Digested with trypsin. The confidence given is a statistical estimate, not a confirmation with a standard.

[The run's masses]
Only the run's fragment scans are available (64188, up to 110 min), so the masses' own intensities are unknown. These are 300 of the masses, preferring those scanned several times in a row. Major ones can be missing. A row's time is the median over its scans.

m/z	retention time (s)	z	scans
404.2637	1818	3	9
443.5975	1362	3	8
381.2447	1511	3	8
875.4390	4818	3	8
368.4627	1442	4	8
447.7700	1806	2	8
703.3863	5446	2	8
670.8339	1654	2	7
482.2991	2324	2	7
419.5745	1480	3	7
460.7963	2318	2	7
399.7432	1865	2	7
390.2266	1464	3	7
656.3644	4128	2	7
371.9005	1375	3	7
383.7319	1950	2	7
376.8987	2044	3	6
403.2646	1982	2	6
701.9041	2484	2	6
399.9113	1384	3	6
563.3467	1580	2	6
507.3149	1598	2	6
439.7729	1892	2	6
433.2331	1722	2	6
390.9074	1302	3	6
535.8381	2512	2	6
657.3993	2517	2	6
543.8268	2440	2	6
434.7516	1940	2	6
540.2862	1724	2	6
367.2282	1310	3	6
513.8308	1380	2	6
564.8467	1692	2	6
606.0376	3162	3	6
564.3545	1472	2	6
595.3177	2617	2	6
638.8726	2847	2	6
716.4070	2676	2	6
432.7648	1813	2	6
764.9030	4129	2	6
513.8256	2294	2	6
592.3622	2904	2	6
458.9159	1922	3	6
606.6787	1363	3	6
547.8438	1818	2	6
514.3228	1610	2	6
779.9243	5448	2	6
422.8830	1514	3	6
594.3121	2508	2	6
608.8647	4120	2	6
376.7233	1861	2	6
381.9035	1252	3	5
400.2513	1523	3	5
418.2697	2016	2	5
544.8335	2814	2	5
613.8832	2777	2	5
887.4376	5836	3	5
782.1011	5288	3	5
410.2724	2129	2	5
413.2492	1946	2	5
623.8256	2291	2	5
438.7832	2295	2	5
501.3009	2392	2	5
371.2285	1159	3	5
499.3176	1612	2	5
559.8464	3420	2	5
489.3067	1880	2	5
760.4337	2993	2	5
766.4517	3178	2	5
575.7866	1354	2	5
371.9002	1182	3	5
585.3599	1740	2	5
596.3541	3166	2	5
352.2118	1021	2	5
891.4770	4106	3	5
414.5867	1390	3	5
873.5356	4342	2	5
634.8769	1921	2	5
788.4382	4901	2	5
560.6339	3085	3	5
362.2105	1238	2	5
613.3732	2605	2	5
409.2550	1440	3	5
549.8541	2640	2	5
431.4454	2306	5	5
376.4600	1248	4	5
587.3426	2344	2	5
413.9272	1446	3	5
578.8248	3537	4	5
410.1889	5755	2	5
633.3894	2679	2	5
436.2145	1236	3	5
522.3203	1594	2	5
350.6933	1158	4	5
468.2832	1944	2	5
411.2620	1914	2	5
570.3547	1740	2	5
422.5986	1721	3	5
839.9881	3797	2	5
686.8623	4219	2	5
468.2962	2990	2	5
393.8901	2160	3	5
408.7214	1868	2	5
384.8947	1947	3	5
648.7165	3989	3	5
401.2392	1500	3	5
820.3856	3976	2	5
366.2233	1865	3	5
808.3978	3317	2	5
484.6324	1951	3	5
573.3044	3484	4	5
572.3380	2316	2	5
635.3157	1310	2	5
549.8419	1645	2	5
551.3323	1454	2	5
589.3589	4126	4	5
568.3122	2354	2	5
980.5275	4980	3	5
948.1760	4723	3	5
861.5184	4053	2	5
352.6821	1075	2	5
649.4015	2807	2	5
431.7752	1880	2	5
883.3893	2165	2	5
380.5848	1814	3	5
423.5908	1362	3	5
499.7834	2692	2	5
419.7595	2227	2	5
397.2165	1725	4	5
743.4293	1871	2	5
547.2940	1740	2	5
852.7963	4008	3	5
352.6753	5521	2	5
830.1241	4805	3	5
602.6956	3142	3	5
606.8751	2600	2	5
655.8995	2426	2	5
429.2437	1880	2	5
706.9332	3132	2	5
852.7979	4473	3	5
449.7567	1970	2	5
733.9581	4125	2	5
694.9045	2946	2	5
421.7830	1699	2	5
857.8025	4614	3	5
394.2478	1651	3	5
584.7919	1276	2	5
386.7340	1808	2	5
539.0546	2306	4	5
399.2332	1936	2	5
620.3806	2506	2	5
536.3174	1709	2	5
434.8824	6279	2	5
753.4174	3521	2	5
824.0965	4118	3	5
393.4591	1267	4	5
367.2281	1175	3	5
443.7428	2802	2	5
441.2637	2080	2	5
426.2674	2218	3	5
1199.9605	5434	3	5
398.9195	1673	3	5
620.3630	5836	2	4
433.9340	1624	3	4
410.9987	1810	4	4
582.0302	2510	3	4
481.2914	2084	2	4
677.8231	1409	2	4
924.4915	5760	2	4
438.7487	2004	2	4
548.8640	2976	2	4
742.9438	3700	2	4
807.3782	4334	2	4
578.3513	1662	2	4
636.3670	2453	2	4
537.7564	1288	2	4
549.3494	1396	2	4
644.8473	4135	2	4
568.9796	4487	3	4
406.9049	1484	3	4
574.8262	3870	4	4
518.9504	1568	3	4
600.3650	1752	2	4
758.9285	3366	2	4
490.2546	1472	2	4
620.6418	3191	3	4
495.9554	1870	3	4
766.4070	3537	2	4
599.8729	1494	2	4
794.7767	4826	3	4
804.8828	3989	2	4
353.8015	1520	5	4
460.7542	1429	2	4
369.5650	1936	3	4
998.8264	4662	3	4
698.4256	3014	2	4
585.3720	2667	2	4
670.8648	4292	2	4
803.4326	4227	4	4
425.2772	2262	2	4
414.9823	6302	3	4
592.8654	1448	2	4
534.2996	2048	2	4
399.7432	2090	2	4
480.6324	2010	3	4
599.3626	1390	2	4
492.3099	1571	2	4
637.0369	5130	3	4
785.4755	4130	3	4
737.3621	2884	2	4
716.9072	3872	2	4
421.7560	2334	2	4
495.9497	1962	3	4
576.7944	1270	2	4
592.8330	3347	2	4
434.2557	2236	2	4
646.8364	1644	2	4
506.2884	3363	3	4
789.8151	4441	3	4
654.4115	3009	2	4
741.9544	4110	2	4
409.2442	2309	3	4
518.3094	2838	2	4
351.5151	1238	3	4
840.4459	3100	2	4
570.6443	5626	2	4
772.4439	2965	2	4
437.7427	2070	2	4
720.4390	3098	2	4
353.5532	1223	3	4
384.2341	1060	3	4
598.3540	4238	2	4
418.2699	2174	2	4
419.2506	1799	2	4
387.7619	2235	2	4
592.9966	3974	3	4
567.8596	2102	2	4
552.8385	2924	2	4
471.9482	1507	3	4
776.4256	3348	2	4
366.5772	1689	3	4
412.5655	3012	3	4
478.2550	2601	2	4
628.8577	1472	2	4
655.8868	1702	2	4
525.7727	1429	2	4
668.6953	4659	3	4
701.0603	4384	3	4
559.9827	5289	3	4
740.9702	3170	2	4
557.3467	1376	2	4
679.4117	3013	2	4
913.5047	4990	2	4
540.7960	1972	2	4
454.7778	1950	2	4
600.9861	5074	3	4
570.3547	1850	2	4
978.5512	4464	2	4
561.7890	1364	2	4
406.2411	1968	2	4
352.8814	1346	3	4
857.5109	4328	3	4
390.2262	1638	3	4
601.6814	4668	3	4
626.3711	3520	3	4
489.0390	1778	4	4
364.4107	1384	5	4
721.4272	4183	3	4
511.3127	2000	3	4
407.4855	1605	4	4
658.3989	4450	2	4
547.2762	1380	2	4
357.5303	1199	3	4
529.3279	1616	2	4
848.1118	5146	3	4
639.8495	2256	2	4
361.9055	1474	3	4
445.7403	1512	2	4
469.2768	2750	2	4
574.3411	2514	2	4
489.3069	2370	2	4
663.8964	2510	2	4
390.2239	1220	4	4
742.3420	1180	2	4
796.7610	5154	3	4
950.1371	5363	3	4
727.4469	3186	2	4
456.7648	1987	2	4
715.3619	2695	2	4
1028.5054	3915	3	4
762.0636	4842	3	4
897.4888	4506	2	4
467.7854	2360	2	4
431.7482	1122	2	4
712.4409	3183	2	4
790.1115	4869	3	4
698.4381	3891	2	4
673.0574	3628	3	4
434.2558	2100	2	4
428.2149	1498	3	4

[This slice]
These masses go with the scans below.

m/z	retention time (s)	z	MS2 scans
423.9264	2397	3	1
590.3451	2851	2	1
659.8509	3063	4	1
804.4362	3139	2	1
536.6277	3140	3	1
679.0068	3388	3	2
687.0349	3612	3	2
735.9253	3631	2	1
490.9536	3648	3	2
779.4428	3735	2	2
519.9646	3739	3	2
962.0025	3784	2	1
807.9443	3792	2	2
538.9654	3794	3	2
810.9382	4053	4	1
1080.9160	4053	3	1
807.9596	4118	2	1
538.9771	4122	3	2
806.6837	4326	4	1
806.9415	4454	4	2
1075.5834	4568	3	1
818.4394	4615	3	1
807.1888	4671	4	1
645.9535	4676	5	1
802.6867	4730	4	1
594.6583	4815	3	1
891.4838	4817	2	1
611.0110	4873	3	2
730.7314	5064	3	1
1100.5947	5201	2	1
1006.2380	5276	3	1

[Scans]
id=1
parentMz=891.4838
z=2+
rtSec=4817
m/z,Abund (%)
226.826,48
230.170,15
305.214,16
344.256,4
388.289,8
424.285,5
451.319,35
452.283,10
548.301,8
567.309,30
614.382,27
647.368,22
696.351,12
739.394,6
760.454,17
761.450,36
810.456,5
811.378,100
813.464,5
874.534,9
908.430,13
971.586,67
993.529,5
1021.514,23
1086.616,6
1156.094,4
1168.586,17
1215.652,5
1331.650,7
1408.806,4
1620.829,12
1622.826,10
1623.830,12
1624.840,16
Identified fragments:
451.319 y1
614.382 y2
761.450 y3
874.534 y4
971.586 y5
1086.616 y6
1215.652 y7
452.283 b1
567.309 b2
696.351 b3
811.378 b4
908.430 b5
1021.514 b6
1168.586 b7
1331.650 b8
424.285 a1
305.214 intact tag
Shortlist: {"[+304.2071]-FDEDPIFYK[+304.2071]": "near certain, 99%"}

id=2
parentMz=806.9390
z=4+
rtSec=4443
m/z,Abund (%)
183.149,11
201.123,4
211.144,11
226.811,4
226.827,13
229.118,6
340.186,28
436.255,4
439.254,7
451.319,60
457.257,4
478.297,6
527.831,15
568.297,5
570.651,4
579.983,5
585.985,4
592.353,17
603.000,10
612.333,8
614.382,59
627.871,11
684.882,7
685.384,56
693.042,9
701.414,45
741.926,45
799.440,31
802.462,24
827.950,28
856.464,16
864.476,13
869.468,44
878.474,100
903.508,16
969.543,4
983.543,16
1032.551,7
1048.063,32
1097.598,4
Identified fragments:
451.319 y1
614.382 y2
701.414 y3
802.462 y4
903.508 y5
1032.551 y6
568.297 y18++++
436.255 b1
478.297 b3++
527.831 b4++
592.353 b5++
627.871 b6++
685.384 b7++
741.926 b8++
869.468 b11-NH3++
183.149 int(PI-CO)
201.123 int(VE-CO)
211.144 int(PI)
229.118 int(VE)
340.186 int(PIE)
439.254 int(PIEV)
Shortlist: {"[+304.2071]-MSK[+304.2071]VEADLNGTPIEVETTSYK[+304.2071]": "very likely, 90%"}

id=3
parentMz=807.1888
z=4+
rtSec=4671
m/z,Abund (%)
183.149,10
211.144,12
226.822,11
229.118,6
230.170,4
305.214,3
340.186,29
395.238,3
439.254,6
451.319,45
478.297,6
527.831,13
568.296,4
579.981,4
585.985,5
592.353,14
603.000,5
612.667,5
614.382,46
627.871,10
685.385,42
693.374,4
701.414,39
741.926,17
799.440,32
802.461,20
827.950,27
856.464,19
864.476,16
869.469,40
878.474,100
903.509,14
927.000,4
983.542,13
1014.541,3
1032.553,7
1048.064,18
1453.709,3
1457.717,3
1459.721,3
Compared with scan 2, this peptide measures about 1.00 Da heavier. The peaks in common include scan 2's b7++, b8++, y1, y2, y3, y4, y5 and y6.
Identified fragments:
451.319 y1
614.382 y2
701.414 y3
802.461 y4
903.509 y5
1032.553 y6
478.297 b3++
527.831 b4++
592.353 b5++
627.871 b6++
685.385 b7++
741.926 b8++
799.440 b9++
827.950 b10++
878.474 b11++
927.000 b12++
983.542 b13++
1048.064 b14++
1014.541 y6-H2O
869.469 b11-H2O++
183.149 int(PI-CO)
211.144 int(PI)
229.118 int(VE)
340.186 int(PIE)
439.254 int(PIEV)
568.296 int(PIEVE)
305.214 intact tag
Shortlist: {"[+304.2071]-MSK[+304.2071]VEADLN[+0.9840]GTPIEVETTSYK[+304.2071]": "near certain, 99%"}

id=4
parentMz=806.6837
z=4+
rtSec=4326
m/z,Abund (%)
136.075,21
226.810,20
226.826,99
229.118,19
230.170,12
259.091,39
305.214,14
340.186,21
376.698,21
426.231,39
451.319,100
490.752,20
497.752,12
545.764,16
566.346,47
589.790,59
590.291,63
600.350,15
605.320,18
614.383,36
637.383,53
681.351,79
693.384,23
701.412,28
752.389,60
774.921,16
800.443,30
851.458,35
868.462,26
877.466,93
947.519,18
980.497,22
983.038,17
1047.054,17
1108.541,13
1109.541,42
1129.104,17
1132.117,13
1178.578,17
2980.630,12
Identified fragments:
451.319 y1
614.383 y2
701.412 y3
600.350 b5++
693.384 b7++
877.466 b11++
1047.054 b14++
868.462 b11-H2O++
340.186 int(PIE)
136.075 imm Y
305.214 intact tag
Shortlist: {"[+304.2071]-M[+15.9949]SK[+304.2071]VEADLN[-17.0265]GTPIEVETTSYK[+304.2071]": "long shot, 35%"}

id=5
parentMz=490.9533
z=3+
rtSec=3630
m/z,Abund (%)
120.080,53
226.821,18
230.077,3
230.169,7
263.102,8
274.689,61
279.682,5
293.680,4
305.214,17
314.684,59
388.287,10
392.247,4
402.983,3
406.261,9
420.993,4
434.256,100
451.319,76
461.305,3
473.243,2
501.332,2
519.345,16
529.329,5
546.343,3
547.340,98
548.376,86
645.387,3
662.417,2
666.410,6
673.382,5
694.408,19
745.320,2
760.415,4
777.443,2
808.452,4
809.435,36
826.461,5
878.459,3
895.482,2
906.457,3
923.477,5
Identified fragments:
451.319 y1
548.376 y2
274.689 y2++
662.417 y3
777.443 y4
434.256 b1
547.340 b2
694.408 b3
809.435 b4
923.477 b5
645.387 y3-NH3
760.415 y4-NH3
529.329 b2-H2O
906.457 b5-NH3
406.261 a1
519.345 a2
666.410 a3
895.482 a5
230.077 int(DN)
263.102 int(FD)
120.080 imm F
305.214 intact tag
Shortlist: {"[+304.2071]-EIFDNPK[+304.2071]": "near certain, 99%"}

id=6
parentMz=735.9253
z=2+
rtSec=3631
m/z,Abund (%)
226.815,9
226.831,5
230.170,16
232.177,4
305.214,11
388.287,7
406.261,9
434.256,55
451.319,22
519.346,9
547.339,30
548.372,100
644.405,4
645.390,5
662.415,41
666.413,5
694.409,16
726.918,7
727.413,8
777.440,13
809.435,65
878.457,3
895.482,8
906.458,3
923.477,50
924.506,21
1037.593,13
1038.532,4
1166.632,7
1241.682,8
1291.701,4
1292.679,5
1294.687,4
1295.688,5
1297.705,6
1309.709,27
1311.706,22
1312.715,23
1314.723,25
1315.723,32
The same neutral mass as scan 5, in a different charge state and at about the same time. Recurring here: scan 5's b2, b3, b4, b5, y1, y2, y3 and y4.
Identified fragments:
451.319 y1
548.372 y2
662.415 y3
777.440 y4
924.506 y5
1037.593 y6
434.256 b1
547.339 b2
694.409 b3
809.435 b4
923.477 b5
644.405 y3-H2O
645.390 y3-NH3
906.458 b5-NH3
406.261 a1
519.346 a2
666.413 a3
895.482 a5
726.918 prec-H2O++
727.413 prec-NH3++
305.214 intact tag
Shortlist: {"[+304.2071]-EIFDNPK[+304.2071]": "near certain, 99%"}

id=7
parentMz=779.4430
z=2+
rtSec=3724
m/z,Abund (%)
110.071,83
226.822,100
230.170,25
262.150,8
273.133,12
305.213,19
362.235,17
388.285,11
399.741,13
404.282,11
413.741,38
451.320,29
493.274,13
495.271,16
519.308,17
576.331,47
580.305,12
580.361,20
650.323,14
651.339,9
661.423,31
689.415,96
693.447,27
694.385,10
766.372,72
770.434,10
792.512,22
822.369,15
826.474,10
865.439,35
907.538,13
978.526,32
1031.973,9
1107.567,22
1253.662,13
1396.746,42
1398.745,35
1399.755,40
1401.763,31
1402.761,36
Identified fragments:
451.320 y1
580.361 y2
693.447 y3
792.512 y4
907.538 y5
362.235 b1
493.274 b2
580.305 b3
651.339 b4
766.372 b5
865.439 b6
978.526 b7
1107.567 b8
770.434 prec-H2O++
305.213 intact tag
Shortlist: {"[+304.2071]-GMSADVLEK[+304.2071]": "near certain, 99%"}

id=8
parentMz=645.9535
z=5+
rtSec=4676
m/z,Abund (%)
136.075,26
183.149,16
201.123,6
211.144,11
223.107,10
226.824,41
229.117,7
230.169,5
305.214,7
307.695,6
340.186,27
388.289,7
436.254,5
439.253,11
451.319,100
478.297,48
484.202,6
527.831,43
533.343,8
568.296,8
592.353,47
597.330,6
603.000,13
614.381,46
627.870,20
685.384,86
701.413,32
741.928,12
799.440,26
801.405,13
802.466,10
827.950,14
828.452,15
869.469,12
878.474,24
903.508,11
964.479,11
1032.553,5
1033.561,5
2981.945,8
Same neutral mass as scan 3, in a different charge state and at about the same time. Shared peaks include scan 3's b10++, b11++, y1, y2, y3, y4, y5 and y6.
Identified fragments:
451.319 y1
614.381 y2
307.695 y2++
701.413 y3
802.466 y4
903.508 y5
1032.553 y6
436.254 b1
478.297 b3++
527.831 b4++
592.353 b5++
627.870 b6++
685.384 b7++
741.928 b8++
799.440 b9++
827.950 b10++
878.474 b11++
869.469 b11-H2O++
183.149 int(PI-CO)
201.123 int(VE-CO)
211.144 int(PI)
229.117 int(VE)
340.186 int(PIE)
439.253 int(PIEV)
568.296 int(PIEVE)
136.075 imm Y
305.214 intact tag
828.452 b10++ M+1
1033.561 y6 M+1
Shortlist: {"[+304.2071]-MSK[+304.2071]VEADLN[+0.9840]GTPIEVETTSYK[+304.2071]": "near certain, 99%"}

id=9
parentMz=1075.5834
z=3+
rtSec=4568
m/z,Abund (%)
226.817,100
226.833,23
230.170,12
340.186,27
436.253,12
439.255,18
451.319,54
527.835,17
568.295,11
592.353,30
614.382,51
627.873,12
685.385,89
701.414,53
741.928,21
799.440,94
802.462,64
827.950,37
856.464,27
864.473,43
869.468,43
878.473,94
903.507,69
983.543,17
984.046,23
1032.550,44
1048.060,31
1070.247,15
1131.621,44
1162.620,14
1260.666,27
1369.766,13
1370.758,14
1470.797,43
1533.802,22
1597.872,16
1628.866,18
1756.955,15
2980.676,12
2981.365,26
Same neutral mass as scan 2, in a different charge state, but 2 min later. The peaks in common include that scan's b7++, b8++, y1, y2, y3, y4, y5 and y6.
Identified fragments:
451.319 y1
614.382 y2
701.414 y3
802.462 y4
903.507 y5
1032.550 y6
1131.621 y7
1260.666 y8
1470.797 y10
1628.866 y12
436.253 b1
527.835 b4++
592.353 b5++
627.873 b6++
1369.766 b7
685.385 b7++
741.928 b8++
869.468 b11-NH3++
340.186 int(PIE)
439.255 int(PIEV)
568.295 int(PIEVE)
1370.758 b7 M+1
Shortlist: {"[+304.2071]-MSK[+304.2071]VEADLNGTPIEVETTSYK[+304.2071]": "very likely, 90%"}

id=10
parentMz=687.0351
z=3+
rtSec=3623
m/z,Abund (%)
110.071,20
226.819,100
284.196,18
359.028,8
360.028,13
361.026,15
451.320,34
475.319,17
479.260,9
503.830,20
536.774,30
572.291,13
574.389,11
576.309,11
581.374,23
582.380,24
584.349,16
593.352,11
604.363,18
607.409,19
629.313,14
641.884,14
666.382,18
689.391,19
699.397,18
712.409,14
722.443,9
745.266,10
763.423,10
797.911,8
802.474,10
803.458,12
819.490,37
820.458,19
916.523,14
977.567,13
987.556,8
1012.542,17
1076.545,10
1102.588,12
Identified fragments:
576.309 y5
689.391 y6
802.474 y7
916.523 y8
987.556 y9
1102.588 y10
475.319 b2
574.389 b3
820.458 b5
479.260 b6++
536.774 b7++
572.291 b8++
629.313 b9++
110.071 imm H
Shortlist: {"[+304.2071]-AVVMDHDANIISVSQR": "near certain, 99%"}

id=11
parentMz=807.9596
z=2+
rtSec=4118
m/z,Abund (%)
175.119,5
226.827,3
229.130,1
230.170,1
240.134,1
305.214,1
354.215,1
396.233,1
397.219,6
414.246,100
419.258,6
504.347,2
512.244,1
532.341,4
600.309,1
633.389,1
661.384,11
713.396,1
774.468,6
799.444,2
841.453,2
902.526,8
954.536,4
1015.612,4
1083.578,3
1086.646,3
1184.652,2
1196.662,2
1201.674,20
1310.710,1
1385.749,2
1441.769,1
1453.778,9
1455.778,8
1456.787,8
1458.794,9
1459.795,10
Identified fragments:
175.119 y1
414.246 y4
600.309 y6
713.396 y7
841.453 y8
954.536 y9
1083.578 y10
1196.662 y11
419.258 b1
532.341 b2
661.384 b3
774.468 b4
902.526 b5
1015.612 b6
1086.646 b7
1201.674 b8
229.130 y2-NH3
396.233 y4-H2O
397.219 y4-NH3
512.244 y5-NH3
1184.652 b8-NH3
504.347 a2
633.389 a3
799.444 prec-NH3++
240.134 int(PAA)
305.214 intact tag
Shortlist: {"[+304.2071]-NLELQLADPAAR": "near certain, 99%"}

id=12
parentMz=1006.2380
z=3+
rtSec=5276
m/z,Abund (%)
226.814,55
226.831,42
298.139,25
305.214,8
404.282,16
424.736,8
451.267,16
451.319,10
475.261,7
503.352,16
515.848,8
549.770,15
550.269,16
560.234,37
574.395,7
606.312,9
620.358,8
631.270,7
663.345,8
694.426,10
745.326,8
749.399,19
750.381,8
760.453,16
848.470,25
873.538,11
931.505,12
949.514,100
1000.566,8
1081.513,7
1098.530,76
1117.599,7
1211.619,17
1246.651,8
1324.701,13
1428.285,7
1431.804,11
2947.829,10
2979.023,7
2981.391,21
Identified fragments:
451.319 y1
515.848 y3++
694.426 y6++
404.282 b1
503.352 b2
574.395 b3
760.453 b5
873.538 b6
1000.566 prec-NH3+++
305.214 intact tag
Shortlist: {"[+304.2071]-VVAADILDNGELDLEDFK[+304.2071]K[+304.2071]": "very likely, 90%"}
Another precursor seems to contribute: [+304.2071]-SIDEVTPAEFDALLLPGGHSPDYLR/3 at m/z 1006.19, with y3 451.267, b3 620.358, y5 663.345, b4 749.399, y6 750.381, b5 848.470, b6 949.514, y10 1098.530, b8 1117.599, y11 1211.619, b9 1246.651, y12 1324.701

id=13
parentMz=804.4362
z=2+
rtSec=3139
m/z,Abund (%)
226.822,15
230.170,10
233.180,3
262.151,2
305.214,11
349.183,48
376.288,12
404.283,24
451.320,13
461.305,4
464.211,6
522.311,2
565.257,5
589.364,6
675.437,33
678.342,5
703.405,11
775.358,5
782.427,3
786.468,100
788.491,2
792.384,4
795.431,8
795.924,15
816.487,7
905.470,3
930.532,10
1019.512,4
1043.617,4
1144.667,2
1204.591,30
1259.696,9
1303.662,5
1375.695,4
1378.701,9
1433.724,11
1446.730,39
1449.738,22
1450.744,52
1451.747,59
Identified fragments:
262.151 y2
349.183 y3
464.211 y4
565.257 y5
678.342 y6
792.384 y7
905.470 y8
1019.512 y9
1204.591 y11
404.283 b1
461.305 b2
589.364 b3
703.405 b4
816.487 b5
930.532 b6
1043.617 b7
1144.667 b8
1259.696 b9
775.358 y7-NH3
376.288 a1
788.491 a5
795.431 prec-H2O++
795.924 prec-NH3++
305.214 intact tag
Shortlist: {"[+304.2071]-VGQNLNLTDSSR": "near certain, 99%"}

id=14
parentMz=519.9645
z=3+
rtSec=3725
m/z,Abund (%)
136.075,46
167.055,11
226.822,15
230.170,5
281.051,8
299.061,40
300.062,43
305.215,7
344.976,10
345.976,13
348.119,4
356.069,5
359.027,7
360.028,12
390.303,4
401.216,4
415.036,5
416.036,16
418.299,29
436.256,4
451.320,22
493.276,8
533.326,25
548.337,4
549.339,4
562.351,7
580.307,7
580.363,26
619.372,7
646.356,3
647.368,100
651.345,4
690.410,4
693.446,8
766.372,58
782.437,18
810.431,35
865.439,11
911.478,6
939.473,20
Same neutral mass as scan 7, in a different charge state and at about the same time. Shared peaks include scan 7's b2, b3, b4, b5, b6, y1, y2 and y3.
Identified fragments:
451.320 y1
580.363 y2
693.446 y3
493.276 b2
580.307 b3
651.345 b4
766.372 b5
865.439 b6
562.351 y2-H2O
305.215 intact tag
Shortlist: {"[+304.2071]-GMSADVLEK[+304.2071]": "near certain, 98%"}

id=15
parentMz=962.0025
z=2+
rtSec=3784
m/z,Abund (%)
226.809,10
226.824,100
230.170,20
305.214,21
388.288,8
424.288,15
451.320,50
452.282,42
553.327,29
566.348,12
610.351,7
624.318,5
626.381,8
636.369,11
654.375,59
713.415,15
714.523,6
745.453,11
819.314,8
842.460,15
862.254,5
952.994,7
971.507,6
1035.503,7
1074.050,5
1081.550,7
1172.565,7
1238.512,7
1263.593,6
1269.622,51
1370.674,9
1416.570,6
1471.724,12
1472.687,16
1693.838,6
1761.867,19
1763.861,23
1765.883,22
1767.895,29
Identified fragments:
451.320 y1
566.348 y2
713.415 y3
842.460 y4
971.507 y5
1172.565 y7
1269.622 y8
1370.674 y9
1471.724 y10
452.282 b1
553.327 b2
654.375 b3
1081.550 b7
1472.687 b10
636.369 b3-H2O
424.288 a1
626.381 a3
952.994 prec-H2O++
305.214 intact tag
Shortlist: {"[+304.2071]-FTTPSNEEFDK[+304.2071]": "near certain, 99%"}

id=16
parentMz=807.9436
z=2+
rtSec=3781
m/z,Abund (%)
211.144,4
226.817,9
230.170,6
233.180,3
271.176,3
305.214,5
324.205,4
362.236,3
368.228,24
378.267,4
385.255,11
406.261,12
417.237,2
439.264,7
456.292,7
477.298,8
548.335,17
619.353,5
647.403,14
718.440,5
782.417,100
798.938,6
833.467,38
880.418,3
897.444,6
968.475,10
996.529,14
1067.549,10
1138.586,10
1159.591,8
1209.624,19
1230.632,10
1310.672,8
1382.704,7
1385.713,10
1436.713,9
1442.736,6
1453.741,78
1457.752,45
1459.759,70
Identified fragments:
385.255 y3
456.292 y4
619.353 y5
782.417 y6
897.444 y7
968.475 y8
1067.549 y9
1138.586 y10
1209.624 y11
406.261 b1
477.298 b2
548.335 b3
647.403 b4
718.440 b5
833.467 b6
996.529 b7
1159.591 b8
1230.632 b9
271.176 y2-NH3
368.228 y3-NH3
439.264 y4-NH3
880.418 y7-NH3
378.267 a1
798.938 prec-H2O++
211.144 int(PI)
305.214 intact tag
Shortlist: {"[+304.2071]-TAAVADYYAPIR": "near certain, 99%"}

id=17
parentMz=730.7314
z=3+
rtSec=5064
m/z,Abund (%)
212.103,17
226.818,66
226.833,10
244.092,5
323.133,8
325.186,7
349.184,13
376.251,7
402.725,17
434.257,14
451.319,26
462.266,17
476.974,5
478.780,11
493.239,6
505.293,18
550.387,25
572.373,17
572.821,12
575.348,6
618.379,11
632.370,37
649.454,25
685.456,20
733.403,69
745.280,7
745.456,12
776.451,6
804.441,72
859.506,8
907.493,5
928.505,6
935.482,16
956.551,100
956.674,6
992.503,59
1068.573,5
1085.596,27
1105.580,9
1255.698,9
Identified fragments:
349.184 y3
462.266 y4
575.348 y5
632.370 y6
745.456 y7
859.506 y8
956.551 y9
478.780 y9++
1085.596 y10
1255.698 y12
434.257 b1
505.293 b2
618.379 b3
733.403 b4
804.441 b5
935.482 b6
992.503 b7
1105.580 b8
1068.573 y10-NH3
776.451 a5
907.493 a6
212.103 int(PN)
325.186 int(PNI)
Shortlist: {"[+304.2071]-EALDAMGIEPNIGLISSR": "near certain, 99%"}

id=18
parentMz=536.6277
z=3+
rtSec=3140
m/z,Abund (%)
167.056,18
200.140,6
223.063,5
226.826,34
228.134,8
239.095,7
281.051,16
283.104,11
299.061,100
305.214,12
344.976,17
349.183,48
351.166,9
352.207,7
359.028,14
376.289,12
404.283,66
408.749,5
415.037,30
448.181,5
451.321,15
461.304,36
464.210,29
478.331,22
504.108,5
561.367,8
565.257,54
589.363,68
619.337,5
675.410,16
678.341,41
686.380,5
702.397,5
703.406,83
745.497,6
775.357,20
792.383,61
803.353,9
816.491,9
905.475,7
The same neutral mass as scan 13, in a different charge state and at about the same time. Shared peaks include scan 13's b4, b5, y3, y4, y5, y6, y7 and y8.
Identified fragments:
349.183 y3
464.210 y4
565.257 y5
678.341 y6
792.383 y7
905.475 y8
404.283 b1
461.304 b2
589.363 b3
703.406 b4
816.491 b5
775.357 y7-NH3
686.380 b4-NH3
376.289 a1
561.367 a3
675.410 a4
200.140 int(NL-CO)
228.134 int(NL)
305.214 intact tag
Shortlist: {"[+304.2071]-VGQNLNLTDSSR": "near certain, 99%"}

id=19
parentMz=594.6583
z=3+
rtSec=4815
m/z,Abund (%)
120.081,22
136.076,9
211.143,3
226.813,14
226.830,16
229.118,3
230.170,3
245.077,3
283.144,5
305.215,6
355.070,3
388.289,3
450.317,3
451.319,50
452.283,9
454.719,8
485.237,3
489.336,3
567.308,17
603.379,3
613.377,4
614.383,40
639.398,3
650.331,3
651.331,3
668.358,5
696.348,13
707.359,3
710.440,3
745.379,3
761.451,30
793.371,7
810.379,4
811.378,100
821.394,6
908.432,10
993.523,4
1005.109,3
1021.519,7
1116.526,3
Same neutral mass as scan 1, at another charge and at about the same time. Recurring here: that scan's b2, b3, b4, b5, b6, y1, y2 and y3.
Identified fragments:
451.319 y1
614.383 y2
761.451 y3
452.283 b1
567.308 b2
696.348 b3
811.378 b4
908.432 b5
1021.519 b6
793.371 b4-H2O
668.358 a3
993.523 a6
211.143 int(PI)
245.077 int(DE)
120.081 imm F
136.076 imm Y
305.215 intact tag
Shortlist: {"[+304.2071]-FDEDPIFYK[+304.2071]": "near certain, 99%"}
Another precursor seems to contribute: [+304.2071]-SEEGNFFYGVEVASTK[+304.2071]/4 at m/z 593.81, with y3 639.398, b3 650.331, y4 710.440, b5 821.394

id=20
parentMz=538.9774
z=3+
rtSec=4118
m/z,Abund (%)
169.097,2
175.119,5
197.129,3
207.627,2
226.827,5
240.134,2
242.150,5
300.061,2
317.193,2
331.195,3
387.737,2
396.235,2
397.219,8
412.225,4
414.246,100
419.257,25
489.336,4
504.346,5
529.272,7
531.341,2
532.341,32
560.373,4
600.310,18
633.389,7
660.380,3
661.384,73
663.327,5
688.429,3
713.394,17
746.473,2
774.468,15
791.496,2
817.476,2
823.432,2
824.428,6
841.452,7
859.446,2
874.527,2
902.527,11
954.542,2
Same neutral mass as scan 11, in a different charge state and at about the same time. Shared peaks include scan 11's b4, b5, y1, y4, y6, y7, y8 and y9.
Identified fragments:
175.119 y1
317.193 y3
414.246 y4
207.627 y4++
529.272 y5
600.310 y6
713.394 y7
841.452 y8
954.542 y9
419.257 b1
532.341 b2
661.384 b3
774.468 b4
902.527 b5
396.235 y4-H2O
397.219 y4-NH3
824.428 y8-NH3
412.225 y8-H2O++
504.346 a2
633.389 a3
746.473 a4
874.527 a5
169.097 int(PA)
240.134 int(PAA)
242.150 int(LQ)
Shortlist: {"[+304.2071]-NLELQLADPAAR": "near certain, 99%"}

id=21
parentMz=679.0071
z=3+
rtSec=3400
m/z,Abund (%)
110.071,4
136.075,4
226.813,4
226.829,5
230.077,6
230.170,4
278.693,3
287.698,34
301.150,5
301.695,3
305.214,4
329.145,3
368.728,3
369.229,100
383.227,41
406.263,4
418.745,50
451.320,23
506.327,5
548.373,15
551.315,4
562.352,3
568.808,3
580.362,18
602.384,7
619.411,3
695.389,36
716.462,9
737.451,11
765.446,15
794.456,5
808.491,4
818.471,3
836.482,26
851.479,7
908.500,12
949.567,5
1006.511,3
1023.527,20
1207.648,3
Identified fragments: none
Shortlist: no confident match

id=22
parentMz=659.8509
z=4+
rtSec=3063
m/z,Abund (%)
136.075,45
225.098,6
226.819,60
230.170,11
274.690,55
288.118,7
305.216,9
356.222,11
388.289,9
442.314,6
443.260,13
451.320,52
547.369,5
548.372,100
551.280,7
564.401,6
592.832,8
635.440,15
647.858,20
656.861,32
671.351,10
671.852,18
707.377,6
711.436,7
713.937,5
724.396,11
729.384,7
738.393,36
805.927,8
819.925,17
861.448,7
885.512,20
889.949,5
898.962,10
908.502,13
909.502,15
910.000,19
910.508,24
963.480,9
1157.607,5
Identified fragments:
451.320 y1
548.372 y2
274.690 y2++
711.436 y3
356.222 y3++
225.098 b2
885.512 b5
443.260 b5++
592.832 b8++
656.861 b9++
738.393 b10++
819.925 b11++
898.962 b13++
963.480 b14++
647.858 b9-H2O++
729.384 b10-H2O++
861.448 b12-H2O++
889.949 b13-H2O++
288.118 int(TGE)
136.075 imm Y
305.216 intact tag
Shortlist: {"SHLK[+304.2071]DPTTQYYTGEYPK[+304.2071]": "near certain, 99%"}

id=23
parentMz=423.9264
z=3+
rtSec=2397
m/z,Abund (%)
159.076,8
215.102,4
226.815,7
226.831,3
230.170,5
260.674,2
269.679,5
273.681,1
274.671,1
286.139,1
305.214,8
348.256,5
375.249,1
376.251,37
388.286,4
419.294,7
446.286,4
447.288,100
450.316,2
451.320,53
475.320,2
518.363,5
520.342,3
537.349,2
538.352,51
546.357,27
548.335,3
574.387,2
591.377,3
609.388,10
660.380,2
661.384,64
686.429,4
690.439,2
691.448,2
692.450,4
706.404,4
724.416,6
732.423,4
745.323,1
Identified fragments:
451.320 y1
538.352 y2
269.679 y2++
609.388 y3
724.416 y4
376.251 b1
447.288 b2
546.357 b3
661.384 b4
732.423 b5
520.342 y2-H2O
260.674 y2-H2O++
591.377 y3-H2O
706.404 y4-H2O
348.256 a1
419.294 a2
518.363 a3
159.076 int(AS)
215.102 int(VD)
286.139 int(AVD)
305.214 intact tag
Shortlist: {"[+304.2071]-AAVDASK[+304.2071]": "near certain, 99%"}

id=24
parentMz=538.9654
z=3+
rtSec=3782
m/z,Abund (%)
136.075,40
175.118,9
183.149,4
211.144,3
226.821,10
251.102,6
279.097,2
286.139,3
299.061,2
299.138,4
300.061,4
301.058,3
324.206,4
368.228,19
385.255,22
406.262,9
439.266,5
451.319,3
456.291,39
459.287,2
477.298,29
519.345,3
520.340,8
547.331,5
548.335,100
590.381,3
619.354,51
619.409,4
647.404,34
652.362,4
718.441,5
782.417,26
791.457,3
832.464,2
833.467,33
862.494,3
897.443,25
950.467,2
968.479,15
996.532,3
Same neutral mass as scan 16, at another charge and at about the same time. Shared peaks include scan 16's b6, b7, y3, y4, y5, y6, y7 and y8.
Identified fragments:
175.118 y1
385.255 y3
456.291 y4
619.354 y5
782.417 y6
897.443 y7
968.479 y8
406.262 b1
477.298 b2
548.335 b3
647.404 b4
718.441 b5
833.467 b6
996.532 b7
368.228 y3-NH3
439.266 y4-NH3
950.467 y8-H2O
459.287 b2-H2O
520.340 a3
619.409 a4
183.149 int(PI-CO)
211.144 int(PI)
251.102 int(DY-CO)
279.097 int(DY)
286.139 int(VAD)
136.075 imm Y
Shortlist: {"[+304.2071]-TAAVADYYAPIR": "near certain, 99%"}

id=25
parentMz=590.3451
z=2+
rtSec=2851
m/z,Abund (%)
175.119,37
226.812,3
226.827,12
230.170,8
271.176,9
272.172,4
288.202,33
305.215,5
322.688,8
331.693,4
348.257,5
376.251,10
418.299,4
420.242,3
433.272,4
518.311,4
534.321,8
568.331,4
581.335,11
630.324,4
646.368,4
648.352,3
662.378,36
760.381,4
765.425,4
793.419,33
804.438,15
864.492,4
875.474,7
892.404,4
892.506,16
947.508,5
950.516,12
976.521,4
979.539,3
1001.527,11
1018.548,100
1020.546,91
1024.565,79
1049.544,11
Identified fragments:
175.119 y1
288.202 y2
518.311 y4
646.368 y5
804.438 y7
376.251 b1
433.272 b2
534.321 b3
662.378 b4
793.419 b5
271.176 y2-NH3
348.257 a1
765.425 a5
581.335 prec-H2O++
305.215 intact tag
Shortlist: {"[+304.2071]-AGTQMVIR": "near certain, 99%"}

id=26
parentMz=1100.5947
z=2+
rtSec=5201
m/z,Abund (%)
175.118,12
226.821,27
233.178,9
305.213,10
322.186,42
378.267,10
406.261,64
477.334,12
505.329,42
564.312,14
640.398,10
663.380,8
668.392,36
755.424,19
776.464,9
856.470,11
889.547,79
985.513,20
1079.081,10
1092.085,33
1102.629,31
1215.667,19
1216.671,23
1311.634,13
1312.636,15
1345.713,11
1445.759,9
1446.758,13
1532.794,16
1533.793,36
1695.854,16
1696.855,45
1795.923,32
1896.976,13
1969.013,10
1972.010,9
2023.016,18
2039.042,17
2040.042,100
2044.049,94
Identified fragments:
175.118 y1
322.186 y2
564.312 y4
663.380 y5
776.464 y6
889.547 y7
1215.667 y10
1445.759 y12
1532.794 y13
1695.854 y14
406.261 b1
505.329 b2
668.392 b3
755.424 b4
856.470 b5
985.513 b6
1311.634 b9
378.267 a1
477.334 a2
640.398 a3
1092.085 prec-NH3++
305.213 intact tag
1216.671 y10 M+1
1312.636 b9 M+1
1446.758 y12 M+1
Shortlist: {"[+304.2071]-TVYSTENPDLLVLEFR": "near certain, 99%"}

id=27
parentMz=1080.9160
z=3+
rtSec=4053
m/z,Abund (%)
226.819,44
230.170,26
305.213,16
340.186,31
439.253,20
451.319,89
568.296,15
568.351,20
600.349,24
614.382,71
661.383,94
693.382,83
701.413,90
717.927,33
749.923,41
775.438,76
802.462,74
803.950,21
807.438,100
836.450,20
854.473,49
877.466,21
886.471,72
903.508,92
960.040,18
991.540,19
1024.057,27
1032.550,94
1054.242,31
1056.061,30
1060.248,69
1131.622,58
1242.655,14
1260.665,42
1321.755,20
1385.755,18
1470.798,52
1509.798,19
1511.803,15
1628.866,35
Relative to scan 9, the neutral mass is about 16.00 Da heavier. Recurring here: scan 9's y3, y4, y5, y6, y7, y8, y10 and y12. Moved by the same mass, divided by the ion's charge: scan 9's b5++ to 600.349, b7 to 1385.755, b7++ to 693.382, b8++ to 749.923.
Identified fragments:
451.319 y1
614.382 y2
701.413 y3
802.462 y4
903.508 y5
1032.550 y6
1131.622 y7
1260.665 y8
1470.798 y10
1628.866 y12
600.349 b5++
1385.755 b7
693.382 b7++
749.923 b8++
1242.655 y8-H2O
1321.755 b7-CH4SO
877.466 b11-NH3++
340.186 int(PIE)
439.253 int(PIEV)
568.296 int(PIEVE)
305.213 intact tag
Shortlist: {"[+304.2071]-M[+15.9949]SK[+304.2071]VEADLNGTPIEVETTSYK[+304.2071]": "near certain, 99%"}

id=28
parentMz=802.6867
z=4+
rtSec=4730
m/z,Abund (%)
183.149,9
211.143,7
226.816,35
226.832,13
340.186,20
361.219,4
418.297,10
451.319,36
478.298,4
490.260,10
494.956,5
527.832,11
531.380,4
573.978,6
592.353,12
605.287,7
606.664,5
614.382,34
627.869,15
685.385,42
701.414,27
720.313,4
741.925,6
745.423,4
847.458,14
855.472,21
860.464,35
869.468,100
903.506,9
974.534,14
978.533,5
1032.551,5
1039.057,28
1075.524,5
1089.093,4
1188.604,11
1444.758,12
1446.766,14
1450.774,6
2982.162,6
Relative to scan 2, the neutral mass is about 17.01 Da lighter. The peaks in common include that scan's b6++, b7++, b8++, y1, y2, y3, y5 and y6.
Identified fragments:
451.319 y1
614.382 y2
701.414 y3
903.506 y5
1032.551 y6
478.298 b3++
527.832 b4++
592.353 b5++
627.869 b6++
685.385 b7++
741.925 b8++
869.468 b11++
974.534 b13++
1039.057 b14++
860.464 b11-H2O++
183.149 int(PI-CO)
211.143 int(PI)
340.186 int(PIE)
Shortlist: {"[+304.2071]-MSK[+304.2071]VEADLN[-17.0265]GTPIEVETTSYK[+304.2071]": "likely, 70%"}

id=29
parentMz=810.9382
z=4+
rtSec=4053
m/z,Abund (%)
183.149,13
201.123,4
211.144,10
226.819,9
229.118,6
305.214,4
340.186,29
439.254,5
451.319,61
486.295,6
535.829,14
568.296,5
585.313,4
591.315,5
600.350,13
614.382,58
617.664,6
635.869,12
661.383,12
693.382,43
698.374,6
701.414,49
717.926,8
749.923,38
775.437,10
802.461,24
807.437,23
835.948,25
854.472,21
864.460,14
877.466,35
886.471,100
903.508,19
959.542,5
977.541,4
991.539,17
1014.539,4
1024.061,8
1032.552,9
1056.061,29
The same neutral mass as scan 27, in a different charge state and at about the same time. The peaks in common include scan 27's b7++, b8++, y1, y2, y3, y4, y5 and y6.
Identified fragments:
451.319 y1
614.382 y2
701.414 y3
802.461 y4
903.508 y5
1032.552 y6
568.296 y18++++
486.295 b3++
535.829 b4++
600.350 b5++
635.869 b6++
693.382 b7++
749.923 b8++
1014.539 y6-H2O
877.466 b11-NH3++
183.149 int(PI-CO)
201.123 int(VE-CO)
211.144 int(PI)
229.118 int(VE)
340.186 int(PIE)
439.254 int(PIEV)
305.214 intact tag
Shortlist: {"[+304.2071]-M[+15.9949]SK[+304.2071]VEADLNGTPIEVETTSYK[+304.2071]": "very likely, 90%"}

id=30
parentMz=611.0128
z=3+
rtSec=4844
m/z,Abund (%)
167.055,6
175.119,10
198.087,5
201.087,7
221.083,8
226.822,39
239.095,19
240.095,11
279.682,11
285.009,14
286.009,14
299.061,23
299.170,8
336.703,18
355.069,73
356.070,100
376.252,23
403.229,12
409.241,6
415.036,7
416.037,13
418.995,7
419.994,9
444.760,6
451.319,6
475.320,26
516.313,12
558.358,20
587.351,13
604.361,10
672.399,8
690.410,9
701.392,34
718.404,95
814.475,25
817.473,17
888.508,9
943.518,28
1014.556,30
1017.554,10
Identified fragments:
175.119 y1
403.229 y3
516.313 y4
587.351 y5
701.392 y6
814.475 y7
943.518 y8
1014.556 y9
376.252 b1
475.320 b2
604.361 b3
718.404 b4
817.473 b5
888.508 b6
1017.554 b7
690.410 a4
201.087 int(AE)
299.170 int(LNA)
Shortlist: {"[+304.2071]-AVT[+27.9949]NVAELNALVER": "very likely, 90%"}

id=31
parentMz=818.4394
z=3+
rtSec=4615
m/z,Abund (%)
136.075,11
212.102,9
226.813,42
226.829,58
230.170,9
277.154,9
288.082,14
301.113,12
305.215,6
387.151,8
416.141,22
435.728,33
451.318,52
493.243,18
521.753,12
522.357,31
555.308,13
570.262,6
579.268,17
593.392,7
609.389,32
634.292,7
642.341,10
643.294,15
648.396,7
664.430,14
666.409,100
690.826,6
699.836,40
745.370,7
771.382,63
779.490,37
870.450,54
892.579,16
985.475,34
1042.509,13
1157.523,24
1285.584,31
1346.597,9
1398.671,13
Identified fragments:
451.318 y1
522.357 y2
609.389 y3
666.409 y4
779.490 y5
892.579 y6
555.308 b2
642.341 b3
771.382 b4
870.450 b5
985.475 b6
1042.509 b7
1157.523 b8
1285.584 b9
1398.671 b10
648.396 y4-H2O
277.154 int(LY)
288.082 int(DGD)
301.113 int(GDQ)
387.151 int(VDGD)
416.141 int(DGDQ)
136.075 imm Y
305.215 intact tag
Shortlist: {"[+304.2071]-SYSEVDGDQLYLIGSAK[+304.2071]": "near certain, 99%"}

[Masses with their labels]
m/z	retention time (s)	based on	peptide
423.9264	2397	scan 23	[+304.2071]-AAVDASK[+304.2071]
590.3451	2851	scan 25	[+304.2071]-AGTQMVIR
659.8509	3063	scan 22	SHLK[+304.2071]DPTTQYYTGEYPK[+304.2071]
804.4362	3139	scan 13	[+304.2071]-VGQNLNLTDSSR
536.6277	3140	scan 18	[+304.2071]-VGQNLNLTDSSR
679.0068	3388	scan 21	not assigned
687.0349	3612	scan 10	[+304.2071]-AVVMDHDANIISVSQR
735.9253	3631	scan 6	[+304.2071]-EIFDNPK[+304.2071]
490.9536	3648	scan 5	[+304.2071]-EIFDNPK[+304.2071]
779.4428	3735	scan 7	[+304.2071]-GMSADVLEK[+304.2071]
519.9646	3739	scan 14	[+304.2071]-GMSADVLEK[+304.2071]
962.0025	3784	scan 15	[+304.2071]-FTTPSNEEFDK[+304.2071]
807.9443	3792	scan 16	[+304.2071]-TAAVADYYAPIR
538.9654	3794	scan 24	[+304.2071]-TAAVADYYAPIR
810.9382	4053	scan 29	[+304.2071]-M[+15.9949]SK[+304.2071]VEADLNGTPIEVETTSYK[+304.2071]
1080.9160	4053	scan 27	[+304.2071]-M[+15.9949]SK[+304.2071]VEADLNGTPIEVETTSYK[+304.2071]
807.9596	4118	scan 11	[+304.2071]-NLELQLADPAAR
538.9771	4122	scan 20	[+304.2071]-NLELQLADPAAR
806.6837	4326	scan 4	[+304.2071]-M[+15.9949]SK[+304.2071]VEADLN[-17.0265]GTPIEVETTSYK[+304.2071] (only a guess)
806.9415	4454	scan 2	[+304.2071]-MSK[+304.2071]VEADLNGTPIEVETTSYK[+304.2071]
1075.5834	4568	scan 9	[+304.2071]-MSK[+304.2071]VEADLNGTPIEVETTSYK[+304.2071]
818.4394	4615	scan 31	[+304.2071]-SYSEVDGDQLYLIGSAK[+304.2071]
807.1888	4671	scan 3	[+304.2071]-MSK[+304.2071]VEADLN[+0.9840]GTPIEVETTSYK[+304.2071]
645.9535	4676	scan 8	[+304.2071]-MSK[+304.2071]VEADLN[+0.9840]GTPIEVETTSYK[+304.2071]
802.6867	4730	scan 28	[+304.2071]-MSK[+304.2071]VEADLN[-17.0265]GTPIEVETTSYK[+304.2071] (uncertain)
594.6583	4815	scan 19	[+304.2071]-FDEDPIFYK[+304.2071]
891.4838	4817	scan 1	[+304.2071]-FDEDPIFYK[+304.2071]
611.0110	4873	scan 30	[+304.2071]-AVT[+27.9949]NVAELNALVER
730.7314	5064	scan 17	[+304.2071]-EALDAMGIEPNIGLISSR
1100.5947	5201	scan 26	[+304.2071]-TVYSTENPDLLVLEFR
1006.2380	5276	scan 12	[+304.2071]-VVAADILDNGELDLEDFK[+304.2071]K[+304.2071]